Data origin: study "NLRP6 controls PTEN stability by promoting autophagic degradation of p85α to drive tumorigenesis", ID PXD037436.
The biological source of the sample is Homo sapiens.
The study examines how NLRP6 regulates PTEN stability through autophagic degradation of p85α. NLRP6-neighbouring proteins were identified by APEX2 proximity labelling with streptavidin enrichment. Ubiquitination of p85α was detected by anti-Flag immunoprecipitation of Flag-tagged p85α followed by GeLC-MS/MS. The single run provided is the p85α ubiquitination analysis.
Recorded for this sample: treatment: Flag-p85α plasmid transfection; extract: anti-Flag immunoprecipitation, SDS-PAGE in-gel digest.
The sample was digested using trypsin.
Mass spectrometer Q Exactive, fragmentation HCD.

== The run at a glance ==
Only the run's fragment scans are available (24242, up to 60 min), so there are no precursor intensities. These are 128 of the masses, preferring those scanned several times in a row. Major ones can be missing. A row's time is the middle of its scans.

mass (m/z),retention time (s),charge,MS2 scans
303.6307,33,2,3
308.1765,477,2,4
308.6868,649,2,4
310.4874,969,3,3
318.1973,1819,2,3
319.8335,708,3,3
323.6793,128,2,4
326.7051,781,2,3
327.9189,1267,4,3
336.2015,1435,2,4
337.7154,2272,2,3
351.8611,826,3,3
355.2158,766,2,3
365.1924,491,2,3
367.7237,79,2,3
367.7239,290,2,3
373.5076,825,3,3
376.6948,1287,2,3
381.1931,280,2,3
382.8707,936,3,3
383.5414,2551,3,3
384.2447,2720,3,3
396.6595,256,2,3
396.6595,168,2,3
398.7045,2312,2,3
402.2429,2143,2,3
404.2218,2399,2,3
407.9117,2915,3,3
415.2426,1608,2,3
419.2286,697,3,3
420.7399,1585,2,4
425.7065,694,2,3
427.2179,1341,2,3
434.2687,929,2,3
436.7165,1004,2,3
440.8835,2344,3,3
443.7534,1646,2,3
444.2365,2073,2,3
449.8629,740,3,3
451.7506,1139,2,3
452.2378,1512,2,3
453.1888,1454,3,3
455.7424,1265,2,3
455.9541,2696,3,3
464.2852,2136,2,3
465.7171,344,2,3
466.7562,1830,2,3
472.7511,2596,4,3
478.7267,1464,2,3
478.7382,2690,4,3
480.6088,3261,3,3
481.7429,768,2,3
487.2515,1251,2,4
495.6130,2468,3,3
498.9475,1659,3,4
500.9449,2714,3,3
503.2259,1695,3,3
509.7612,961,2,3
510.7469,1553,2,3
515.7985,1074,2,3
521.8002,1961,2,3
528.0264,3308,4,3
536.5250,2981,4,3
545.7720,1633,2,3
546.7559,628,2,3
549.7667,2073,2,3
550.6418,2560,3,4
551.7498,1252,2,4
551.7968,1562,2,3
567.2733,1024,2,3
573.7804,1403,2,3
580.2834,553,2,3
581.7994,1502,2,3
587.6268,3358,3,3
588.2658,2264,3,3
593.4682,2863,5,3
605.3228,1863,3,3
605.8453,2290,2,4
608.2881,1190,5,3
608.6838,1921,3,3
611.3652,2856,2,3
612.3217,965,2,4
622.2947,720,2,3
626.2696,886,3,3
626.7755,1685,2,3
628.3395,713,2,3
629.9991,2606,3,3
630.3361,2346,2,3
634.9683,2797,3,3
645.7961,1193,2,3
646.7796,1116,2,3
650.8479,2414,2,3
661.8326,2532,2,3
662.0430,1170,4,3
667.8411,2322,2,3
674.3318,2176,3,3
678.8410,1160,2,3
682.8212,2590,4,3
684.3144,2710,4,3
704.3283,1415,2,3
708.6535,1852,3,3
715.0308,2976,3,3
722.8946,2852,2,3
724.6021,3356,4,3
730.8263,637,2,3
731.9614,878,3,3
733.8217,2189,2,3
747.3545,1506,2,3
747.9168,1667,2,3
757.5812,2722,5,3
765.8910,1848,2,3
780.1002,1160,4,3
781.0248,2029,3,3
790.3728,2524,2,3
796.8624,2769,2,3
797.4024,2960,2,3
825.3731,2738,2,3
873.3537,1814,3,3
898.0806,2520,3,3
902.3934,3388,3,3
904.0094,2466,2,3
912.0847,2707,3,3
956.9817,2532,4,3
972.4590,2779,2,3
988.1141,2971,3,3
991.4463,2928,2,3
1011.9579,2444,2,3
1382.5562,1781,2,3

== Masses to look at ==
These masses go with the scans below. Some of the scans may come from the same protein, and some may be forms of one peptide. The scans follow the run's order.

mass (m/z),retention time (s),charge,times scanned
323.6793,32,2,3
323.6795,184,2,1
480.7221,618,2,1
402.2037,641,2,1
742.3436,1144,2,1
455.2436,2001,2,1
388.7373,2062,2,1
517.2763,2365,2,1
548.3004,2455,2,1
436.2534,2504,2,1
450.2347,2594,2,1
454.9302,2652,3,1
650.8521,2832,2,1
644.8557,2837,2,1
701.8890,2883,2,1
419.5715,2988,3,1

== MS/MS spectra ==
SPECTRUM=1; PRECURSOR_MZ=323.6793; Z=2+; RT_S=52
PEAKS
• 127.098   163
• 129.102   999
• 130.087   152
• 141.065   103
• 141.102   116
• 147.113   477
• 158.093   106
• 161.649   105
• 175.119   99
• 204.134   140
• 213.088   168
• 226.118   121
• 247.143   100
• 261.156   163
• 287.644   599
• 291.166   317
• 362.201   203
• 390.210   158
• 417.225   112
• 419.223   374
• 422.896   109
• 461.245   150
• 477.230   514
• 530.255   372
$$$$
Identified fragments: 129.102 = y1-H2O, 147.113 = y1, 419.223 = y5, 530.255 = y6-NH3, 291.166 = y3, 362.201 = y4, 130.087 = y1-NH3, 204.134 = y2
Call: VQGASGK
Confidence: very strong
Protein: RNA-binding protein 25 (RBM25, P49756)

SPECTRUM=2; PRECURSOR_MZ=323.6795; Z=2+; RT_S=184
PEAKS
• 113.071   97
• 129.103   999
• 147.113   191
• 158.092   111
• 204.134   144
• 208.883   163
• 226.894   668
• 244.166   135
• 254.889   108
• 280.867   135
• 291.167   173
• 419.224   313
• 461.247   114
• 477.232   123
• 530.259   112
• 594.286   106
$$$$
The same precursor as scan 1, but 2 min later. Shared peaks include that scan's y1, y2, y3 and y5.
Identified fragments: 129.103 = y1-H2O, 419.224 = y5, 147.113 = y1, 291.167 = y3, 204.134 = y2, 530.259 = y6-NH3
Call: VQGASGK
Confidence: very strong
Protein: RNA-binding protein 25 (RBM25, P49756)

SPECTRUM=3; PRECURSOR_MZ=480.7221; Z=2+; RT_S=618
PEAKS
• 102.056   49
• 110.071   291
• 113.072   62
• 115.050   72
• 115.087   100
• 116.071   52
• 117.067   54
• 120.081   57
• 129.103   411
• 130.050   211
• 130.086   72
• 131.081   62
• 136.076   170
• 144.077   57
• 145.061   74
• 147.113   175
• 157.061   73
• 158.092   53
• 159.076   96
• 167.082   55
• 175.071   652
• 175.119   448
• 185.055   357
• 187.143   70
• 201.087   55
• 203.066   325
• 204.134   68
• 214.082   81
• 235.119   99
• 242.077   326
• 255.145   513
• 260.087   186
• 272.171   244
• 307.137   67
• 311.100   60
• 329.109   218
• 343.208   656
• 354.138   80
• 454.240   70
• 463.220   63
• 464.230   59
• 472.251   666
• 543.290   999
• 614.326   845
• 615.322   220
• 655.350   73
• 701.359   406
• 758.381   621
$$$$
Identified fragments: 543.290 = y5, 614.326 = y6, 472.251 = y4, 343.208 = y3, 175.071 = a2, 758.381 = y8, 255.145 = y2-NH3, 175.119 = y1, 701.359 = y7, 185.055 = b2-H2O, 242.077 = b3-H2O, 203.066 = b2, 272.171 = y2, 329.109 = b4-H2O, 260.087 = b3, 159.076 = int. SA, 145.061 = int. SG, 454.240 = y4-H2O, 131.081 = int. SA-CO, 201.087 = int. AE, 117.067 = int. SG-CO, 158.092 = y1-NH3, 102.056 = imm E
Call: DSGSAAEAPR
Confidence: very strong
Protein: SR-related and CTD-associated factor 4 (SCAF4, O95104)

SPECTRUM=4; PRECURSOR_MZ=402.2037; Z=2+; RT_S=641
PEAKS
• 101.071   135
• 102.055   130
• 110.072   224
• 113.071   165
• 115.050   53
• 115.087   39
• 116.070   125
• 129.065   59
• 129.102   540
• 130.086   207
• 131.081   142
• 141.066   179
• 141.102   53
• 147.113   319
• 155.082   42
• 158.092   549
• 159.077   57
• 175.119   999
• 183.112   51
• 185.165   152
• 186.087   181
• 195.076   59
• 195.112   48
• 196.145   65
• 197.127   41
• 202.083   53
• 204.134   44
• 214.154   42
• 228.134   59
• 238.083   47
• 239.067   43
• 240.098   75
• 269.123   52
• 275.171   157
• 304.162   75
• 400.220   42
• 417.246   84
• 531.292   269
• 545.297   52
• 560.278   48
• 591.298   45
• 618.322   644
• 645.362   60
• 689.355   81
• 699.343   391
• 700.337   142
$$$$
Identified fragments: 175.119 = y1, 618.322 = y5, 158.092 = a2, 531.292 = y4, 186.087 = b2, 141.066 = int. AS-H2O, 131.081 = int. AS-CO, 102.055 = imm E, 417.246 = y3, 689.355 = y6, 304.162 = y2, 228.134 = int. NL, 159.077 = int. AS, 202.083 = int. SN, 400.220 = y3-NH3
Call: NASNLER
Confidence: very strong
Protein: Leucine zipper protein 1 (LUZP1, Q86V48)

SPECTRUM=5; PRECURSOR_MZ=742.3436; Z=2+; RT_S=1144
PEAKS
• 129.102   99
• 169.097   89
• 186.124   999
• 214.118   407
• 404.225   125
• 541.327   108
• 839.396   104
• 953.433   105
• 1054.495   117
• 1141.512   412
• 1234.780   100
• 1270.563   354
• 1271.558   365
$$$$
Identified fragments: 186.124 = a2, 1141.512 = y10, 214.118 = b2, 1271.558 = y11 13C, 1270.563 = y11, 404.225 = y3, 1054.495 = y9, 953.433 = y8, 839.396 = y7
Call: NVESTNSNAYTQR
Confidence: very strong
Protein: Leucine zipper protein 1 (LUZP1, Q86V48)

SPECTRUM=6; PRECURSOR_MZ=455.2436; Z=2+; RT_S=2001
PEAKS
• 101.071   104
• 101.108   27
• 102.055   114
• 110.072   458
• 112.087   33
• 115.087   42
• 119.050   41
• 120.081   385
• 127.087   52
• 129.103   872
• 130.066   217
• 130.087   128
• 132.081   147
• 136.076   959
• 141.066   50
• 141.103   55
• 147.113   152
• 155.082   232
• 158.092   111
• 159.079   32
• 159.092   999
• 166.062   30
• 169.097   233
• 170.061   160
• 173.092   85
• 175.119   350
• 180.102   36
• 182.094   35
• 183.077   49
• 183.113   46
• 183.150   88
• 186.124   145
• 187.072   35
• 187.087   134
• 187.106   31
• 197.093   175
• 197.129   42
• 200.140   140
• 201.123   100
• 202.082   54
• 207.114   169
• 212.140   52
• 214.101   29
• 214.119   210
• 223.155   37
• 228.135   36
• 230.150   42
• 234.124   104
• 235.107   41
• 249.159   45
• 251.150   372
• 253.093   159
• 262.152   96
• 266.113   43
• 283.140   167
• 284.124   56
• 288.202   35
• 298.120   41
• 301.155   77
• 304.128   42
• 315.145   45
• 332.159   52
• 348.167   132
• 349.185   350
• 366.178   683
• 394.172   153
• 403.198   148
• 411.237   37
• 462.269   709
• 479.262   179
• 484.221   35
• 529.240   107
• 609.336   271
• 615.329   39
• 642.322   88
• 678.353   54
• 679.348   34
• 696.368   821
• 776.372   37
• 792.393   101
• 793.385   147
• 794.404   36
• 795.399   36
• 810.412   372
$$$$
Identified fragments: 696.368 = y6, 462.269 = y4, 120.081 = imm F, 810.412 = y7, 175.119 = y1, 349.185 = y3, 609.336 = y5, 214.119 = b2, 197.093 = b2-NH3, 283.140 = b3-H2O, 793.385 = y7-NH3, 186.124 = a2, 158.092 = y1-NH3, 792.393 = y7-H2O, 262.152 = y2, 301.155 = b3, 284.124 = b3-NH3, 678.353 = y6-H2O, 332.159 = y3-NH3, 679.348 = y6-NH3, 112.087 = imm R-NH3
Call: VNSFLSSR
Confidence: very strong
Protein: Protein FAM193B (FAM193B, Q96PV7)

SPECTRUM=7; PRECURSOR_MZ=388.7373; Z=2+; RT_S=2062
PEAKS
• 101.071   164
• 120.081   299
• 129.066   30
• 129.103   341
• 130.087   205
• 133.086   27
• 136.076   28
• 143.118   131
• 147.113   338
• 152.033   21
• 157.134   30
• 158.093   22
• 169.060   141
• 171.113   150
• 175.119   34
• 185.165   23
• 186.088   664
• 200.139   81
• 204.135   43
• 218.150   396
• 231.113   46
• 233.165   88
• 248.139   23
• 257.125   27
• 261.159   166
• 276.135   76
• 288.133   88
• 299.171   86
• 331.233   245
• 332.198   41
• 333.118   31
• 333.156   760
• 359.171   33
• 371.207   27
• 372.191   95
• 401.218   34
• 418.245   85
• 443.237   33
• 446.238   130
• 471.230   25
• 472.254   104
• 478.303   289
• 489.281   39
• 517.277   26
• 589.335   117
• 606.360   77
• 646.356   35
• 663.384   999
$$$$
Identified fragments: 663.384 = y6, 333.156 = int. GQF, 186.088 = int. GQ, 218.150 = y2, 129.103 = y1-H2O, 147.113 = y1, 120.081 = imm F, 478.303 = y4, 331.233 = y3, 130.087 = y1-NH3, 261.159 = int. FL, 101.071 = imm Q, 171.113 = b2, 143.118 = a2, 446.238 = b4, 589.335 = y5-NH3, 233.165 = int. FL-CO, 299.171 = b3, 418.245 = a4, 200.139 = y2-H2O, 606.360 = y5, 276.135 = int. QF, 332.198 = y6^2, 646.356 = y6-NH3, 248.139 = int. QF-CO, 158.093 = int. GQ-CO
Call: IGQFLAK
Confidence: very strong
Protein: ATP-dependent RNA helicase A (DHX9, Q08211)

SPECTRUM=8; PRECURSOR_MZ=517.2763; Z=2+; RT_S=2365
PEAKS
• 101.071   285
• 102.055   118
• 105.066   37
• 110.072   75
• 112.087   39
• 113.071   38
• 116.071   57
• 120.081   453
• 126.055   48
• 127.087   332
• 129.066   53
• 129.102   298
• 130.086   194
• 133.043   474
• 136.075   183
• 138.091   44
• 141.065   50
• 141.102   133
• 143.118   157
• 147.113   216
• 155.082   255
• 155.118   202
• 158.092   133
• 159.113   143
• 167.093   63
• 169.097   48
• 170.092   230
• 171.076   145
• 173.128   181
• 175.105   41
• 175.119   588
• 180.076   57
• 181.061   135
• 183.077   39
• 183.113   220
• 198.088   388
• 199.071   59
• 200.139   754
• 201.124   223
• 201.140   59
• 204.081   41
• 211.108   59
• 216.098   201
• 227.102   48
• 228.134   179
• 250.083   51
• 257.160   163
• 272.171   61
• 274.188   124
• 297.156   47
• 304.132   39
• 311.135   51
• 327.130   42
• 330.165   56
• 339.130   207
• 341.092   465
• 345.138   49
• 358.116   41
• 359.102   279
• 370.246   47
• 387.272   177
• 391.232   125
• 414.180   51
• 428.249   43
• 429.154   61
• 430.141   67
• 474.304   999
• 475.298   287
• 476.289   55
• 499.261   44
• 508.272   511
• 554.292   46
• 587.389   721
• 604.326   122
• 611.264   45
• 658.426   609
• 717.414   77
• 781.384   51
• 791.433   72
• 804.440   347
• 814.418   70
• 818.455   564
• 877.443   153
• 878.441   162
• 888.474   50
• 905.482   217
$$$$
Identified fragments: 474.304 = y4, 587.389 = y5, 658.426 = y6, 175.119 = y1, 818.455 = y7, 508.272 = p-H2O^2, 133.043 = imm C(cam), 198.088 = b2-H2O, 101.071 = a1, 359.102 = b3-NH3, 201.124 = int. LS, 183.113 = int. LS-H2O, 905.482 = y8, 216.098 = b2, 173.128 = int. LS-CO, 387.272 = y3, 257.160 = y2-NH3, 158.092 = y1-NH3, 274.188 = y2, 430.141 = b4-NH3, 429.154 = b4-H2O, 199.071 = b2-NH3, 370.246 = y3-NH3, 358.116 = b3-H2O, 112.087 = imm R-NH3
Call: QSC(+57.02)ALSLVR
Confidence: very strong
Protein: ATP-dependent RNA helicase A (DHX9, Q08211)

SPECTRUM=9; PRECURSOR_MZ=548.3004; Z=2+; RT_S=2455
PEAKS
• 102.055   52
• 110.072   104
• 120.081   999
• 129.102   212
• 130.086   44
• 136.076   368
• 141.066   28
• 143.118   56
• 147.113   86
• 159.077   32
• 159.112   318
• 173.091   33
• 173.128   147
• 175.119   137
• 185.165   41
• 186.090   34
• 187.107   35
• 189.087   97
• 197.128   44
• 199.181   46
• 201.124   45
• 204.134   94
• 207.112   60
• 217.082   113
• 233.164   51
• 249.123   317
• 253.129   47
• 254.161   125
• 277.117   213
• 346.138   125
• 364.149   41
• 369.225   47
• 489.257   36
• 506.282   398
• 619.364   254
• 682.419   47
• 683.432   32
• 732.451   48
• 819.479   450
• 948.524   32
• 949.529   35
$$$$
Identified fragments: 120.081 = imm F, 819.479 = y7, 506.282 = y4, 249.123 = a2, 619.364 = y5, 277.117 = b2, 173.128 = int. SI-CO, 254.161 = int. PR, 346.138 = b3-H2O, 217.082 = int. ES, 110.072 = imm H, 189.087 = int. ES-CO, 102.055 = imm E, 732.451 = y6, 253.129 = y2, 201.124 = int. SI, 364.149 = b3, 489.257 = y4-NH3, 949.529 = y8 13C, 948.524 = y8
Call: FESILPRPH
Confidence: very strong
Protein: ATP-dependent RNA helicase A (DHX9, Q08211)

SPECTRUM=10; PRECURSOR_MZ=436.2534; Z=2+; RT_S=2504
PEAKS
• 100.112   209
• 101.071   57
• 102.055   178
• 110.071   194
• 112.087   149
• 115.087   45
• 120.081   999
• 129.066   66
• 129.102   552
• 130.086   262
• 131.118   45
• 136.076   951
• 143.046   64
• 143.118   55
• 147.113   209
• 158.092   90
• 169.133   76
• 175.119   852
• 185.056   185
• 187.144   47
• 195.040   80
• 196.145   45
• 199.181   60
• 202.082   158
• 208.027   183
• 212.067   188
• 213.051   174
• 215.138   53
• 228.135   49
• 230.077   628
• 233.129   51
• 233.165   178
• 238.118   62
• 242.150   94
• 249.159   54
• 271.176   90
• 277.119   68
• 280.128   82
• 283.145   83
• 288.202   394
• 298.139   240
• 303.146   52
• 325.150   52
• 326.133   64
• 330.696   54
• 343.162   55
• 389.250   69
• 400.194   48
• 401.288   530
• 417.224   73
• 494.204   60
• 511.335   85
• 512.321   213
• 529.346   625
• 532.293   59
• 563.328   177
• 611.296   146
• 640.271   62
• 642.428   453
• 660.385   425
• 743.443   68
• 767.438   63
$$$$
Identified fragments: 175.119 = y1, 230.077 = b2, 529.346 = y4, 401.288 = y3, 642.428 = y5, 288.202 = y2, 512.321 = y4-NH3, 212.067 = b2-H2O, 213.051 = b2-NH3, 202.082 = a2, 112.087 = imm R-NH3, 158.092 = y1-NH3, 271.176 = y2-NH3, 511.335 = y4-H2O, 326.133 = b3-NH3, 101.071 = imm Q, 343.162 = b3, 325.150 = b3-H2O
Call: DNLQILR
Confidence: very strong
Protein: N-alpha-acetyltransferase 15, NatA auxiliary subunit (NAA15, Q9BXJ9) (or a close relative)

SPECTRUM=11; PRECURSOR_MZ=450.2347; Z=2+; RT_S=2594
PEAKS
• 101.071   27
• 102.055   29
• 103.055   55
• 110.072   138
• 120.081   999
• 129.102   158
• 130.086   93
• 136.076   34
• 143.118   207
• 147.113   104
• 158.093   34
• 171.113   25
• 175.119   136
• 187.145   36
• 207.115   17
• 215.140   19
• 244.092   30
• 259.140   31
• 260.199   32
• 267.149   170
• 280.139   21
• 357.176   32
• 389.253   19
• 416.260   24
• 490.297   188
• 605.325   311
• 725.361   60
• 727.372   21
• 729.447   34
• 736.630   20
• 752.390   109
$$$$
Identified fragments: 120.081 = imm F, 605.325 = y5, 490.297 = y4, 267.149 = a2, 175.119 = y1, 752.390 = y6, 725.361 = b6, 187.145 = int. TI-CO, 158.093 = y1-NH3, 259.140 = y2-NH3, 215.140 = int. TI, 389.253 = y3
Call: FFDTITR
Confidence: very strong
Protein: Nuclear exosome regulator NRDE2 (NRDE2, Q9H7Z3)

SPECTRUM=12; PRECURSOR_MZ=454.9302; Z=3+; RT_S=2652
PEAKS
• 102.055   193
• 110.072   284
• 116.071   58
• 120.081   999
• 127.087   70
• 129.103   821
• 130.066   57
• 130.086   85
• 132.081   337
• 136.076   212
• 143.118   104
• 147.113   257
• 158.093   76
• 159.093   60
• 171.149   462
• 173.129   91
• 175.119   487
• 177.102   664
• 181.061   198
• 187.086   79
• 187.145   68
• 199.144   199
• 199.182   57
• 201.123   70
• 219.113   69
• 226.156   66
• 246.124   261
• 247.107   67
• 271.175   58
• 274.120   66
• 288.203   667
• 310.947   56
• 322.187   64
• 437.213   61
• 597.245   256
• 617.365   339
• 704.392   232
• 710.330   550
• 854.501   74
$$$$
Identified fragments: -
Call: no confident match

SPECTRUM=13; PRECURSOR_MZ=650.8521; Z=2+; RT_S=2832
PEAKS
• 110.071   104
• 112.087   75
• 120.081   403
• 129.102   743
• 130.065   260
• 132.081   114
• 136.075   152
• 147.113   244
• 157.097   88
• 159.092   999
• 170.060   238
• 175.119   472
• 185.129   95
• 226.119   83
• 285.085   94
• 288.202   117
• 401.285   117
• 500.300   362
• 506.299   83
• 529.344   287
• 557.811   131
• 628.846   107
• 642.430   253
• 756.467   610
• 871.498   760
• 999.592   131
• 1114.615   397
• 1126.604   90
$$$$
Compared with scan 10, this peptide measures about 429.20 Da heavier. Shared peaks include that scan's y1, y2, y3, y4 and y5.
Identified fragments: 159.092 = imm W, 871.498 = y7, 756.467 = y6, 175.119 = y1, 1114.615 = y9, 500.300 = y8^2, 529.344 = y4, 642.430 = y5, 999.592 = y8, 557.811 = y9^2, 288.202 = y2, 401.285 = y3, 1126.604 = b9, 112.087 = imm R-NH3
Call: WDKDNLQILR
Confidence: very strong
Protein: N-alpha-acetyltransferase 15, NatA auxiliary subunit (NAA15, Q9BXJ9)

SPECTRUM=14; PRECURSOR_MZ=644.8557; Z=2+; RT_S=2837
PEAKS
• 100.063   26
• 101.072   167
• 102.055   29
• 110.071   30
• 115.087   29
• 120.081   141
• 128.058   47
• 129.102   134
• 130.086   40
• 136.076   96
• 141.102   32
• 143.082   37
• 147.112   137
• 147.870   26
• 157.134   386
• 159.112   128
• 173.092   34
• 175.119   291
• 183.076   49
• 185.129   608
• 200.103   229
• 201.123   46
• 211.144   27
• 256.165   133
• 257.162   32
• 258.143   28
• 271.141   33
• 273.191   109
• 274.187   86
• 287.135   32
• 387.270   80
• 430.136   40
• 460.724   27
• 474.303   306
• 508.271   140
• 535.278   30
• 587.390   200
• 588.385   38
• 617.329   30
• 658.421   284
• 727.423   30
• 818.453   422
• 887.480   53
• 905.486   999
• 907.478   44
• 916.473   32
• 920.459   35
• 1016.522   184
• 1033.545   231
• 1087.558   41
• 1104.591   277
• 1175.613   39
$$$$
Relative to scan 8, the neutral mass is about 255.16 Da heavier. Shared peaks include scan 8's y1, y2, y3, y4, y5, y6, y7 and y8.
Identified fragments: 905.486 = y8, 185.129 = b2, 818.453 = y7, 157.134 = a2, 474.303 = y4, 175.119 = y1, 658.421 = y6, 1104.591 = y10, 1033.545 = y9, 200.103 = int. AQ, 587.390 = y5, 1016.522 = y9-NH3, 101.072 = imm Q, 508.271 = y9-H2O^2, 256.165 = b3, 274.187 = y2, 387.270 = y3, 887.480 = y8-H2O, 201.123 = int. LS, 1087.558 = y10-NH3, 1175.613 = y11, 143.082 = int. AA, 271.141 = int. AAQ, 257.162 = y2-NH3, 287.135 = int. AQS, 115.087 = int. AA-CO
Call: LAAQSC(+57.02)ALSLVR
Confidence: very strong
Protein: ATP-dependent RNA helicase A (DHX9, Q08211)

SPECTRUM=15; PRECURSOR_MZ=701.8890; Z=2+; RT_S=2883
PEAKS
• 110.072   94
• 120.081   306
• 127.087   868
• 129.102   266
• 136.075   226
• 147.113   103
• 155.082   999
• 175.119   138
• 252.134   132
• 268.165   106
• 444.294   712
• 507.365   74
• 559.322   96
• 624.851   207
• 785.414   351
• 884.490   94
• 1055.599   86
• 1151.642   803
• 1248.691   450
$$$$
Identified fragments: 155.082 = b2, 127.087 = a2, 1151.642 = y11, 444.294 = y4, 1248.691 = y12, 785.414 = y7, 624.851 = y12^2, 175.119 = y1, 252.134 = b3, 268.165 = int. PGI, 559.322 = y5, 884.490 = y8
Call: GPPPGIVPEN(+0.98)GLVR
Confidence: very strong
Protein: Protein FAM193B (FAM193B, Q96PV7)

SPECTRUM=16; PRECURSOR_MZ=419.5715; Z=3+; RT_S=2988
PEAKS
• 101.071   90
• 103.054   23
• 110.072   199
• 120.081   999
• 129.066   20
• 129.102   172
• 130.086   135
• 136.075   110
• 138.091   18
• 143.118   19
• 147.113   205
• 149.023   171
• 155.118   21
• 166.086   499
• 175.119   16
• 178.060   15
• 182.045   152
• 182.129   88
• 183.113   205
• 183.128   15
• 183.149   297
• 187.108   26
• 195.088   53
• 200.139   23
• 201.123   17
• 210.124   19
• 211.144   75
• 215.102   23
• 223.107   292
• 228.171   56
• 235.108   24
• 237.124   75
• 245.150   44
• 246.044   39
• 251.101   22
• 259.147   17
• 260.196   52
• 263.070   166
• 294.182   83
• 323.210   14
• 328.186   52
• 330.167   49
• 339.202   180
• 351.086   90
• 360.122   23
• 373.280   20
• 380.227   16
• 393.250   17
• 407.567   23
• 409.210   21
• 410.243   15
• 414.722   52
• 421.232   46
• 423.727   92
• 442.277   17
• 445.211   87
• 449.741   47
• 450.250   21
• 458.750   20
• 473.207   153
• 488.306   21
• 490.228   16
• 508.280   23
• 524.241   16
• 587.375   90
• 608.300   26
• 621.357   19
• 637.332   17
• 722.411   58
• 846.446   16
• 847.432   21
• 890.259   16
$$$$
Identified fragments: 120.081 = imm F, 147.113 = y1, 110.072 = imm H, 129.102 = y1-H2O, 130.086 = y1-NH3, 423.727 = b8-H2O^2, 101.071 = a1, 294.182 = y2, 722.411 = y6, 328.186 = int. LDV, 330.167 = int. TLD, 449.741 = y8-H2O^2, 421.232 = y7-H2O^2, 200.139 = a2, 508.280 = y4, 847.432 = b8-NH3, 458.750 = y8^2, 210.124 = b2-H2O, 621.357 = y5, 259.147 = b5-H2O^2, 393.250 = y3, 380.227 = b4-H2O, 846.446 = b8-H2O, 323.210 = b3-H2O
Call: QVLGHTLDVFK
Confidence: very strong
Protein: DNA topoisomerase 3-beta-1 (TOP3B, O95985)

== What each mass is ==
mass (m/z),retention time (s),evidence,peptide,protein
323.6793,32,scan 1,VQGASGK,RBM25
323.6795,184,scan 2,VQGASGK,RBM25
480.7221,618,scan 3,DSGSAAEAPR,SCAF4
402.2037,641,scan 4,NASNLER,LUZP1
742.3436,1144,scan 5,NVESTNSNAYTQR,LUZP1
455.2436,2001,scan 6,VNSFLSSR,FAM193B
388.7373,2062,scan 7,IGQFLAK,DHX9
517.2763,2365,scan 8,QSC(+57.02)ALSLVR,DHX9
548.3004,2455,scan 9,FESILPRPH,DHX9
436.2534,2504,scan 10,DNLQILR,NAA15 (or a close relative)
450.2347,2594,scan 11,FFDTITR,NRDE2
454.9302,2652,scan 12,unlabelled,-
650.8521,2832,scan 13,WDKDNLQILR,NAA15
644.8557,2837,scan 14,LAAQSC(+57.02)ALSLVR,DHX9
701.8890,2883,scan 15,GPPPGIVPEN(+0.98)GLVR,FAM193B
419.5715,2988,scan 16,QVLGHTLDVFK,TOP3B

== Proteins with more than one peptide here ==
- Scans 4 and 5: 2 peptides of Leucine zipper protein 1 (LUZP1, Q86V48). These scans cover residues 231-237 and 943-955 of its 1076 residues.
- Scans 6 and 15: 2 peptides of Protein FAM193B (FAM193B, Q96PV7). These scans cover residues 547-554 and 652-665 of its 902 residues.
- Scans 7, 8, 9 and 14: 4 peptides of ATP-dependent RNA helicase A (DHX9, Q08211). These scans cover residues 237-248, 475-483 and 813-819 of its 1270 residues.
- Scans 10 and 13: 2 peptides of N-alpha-acetyltransferase 15, NatA auxiliary subunit (NAA15, Q9BXJ9). These scans cover residues 109-118 of its 866 residues. 1 of the peptides could also come from a close relative.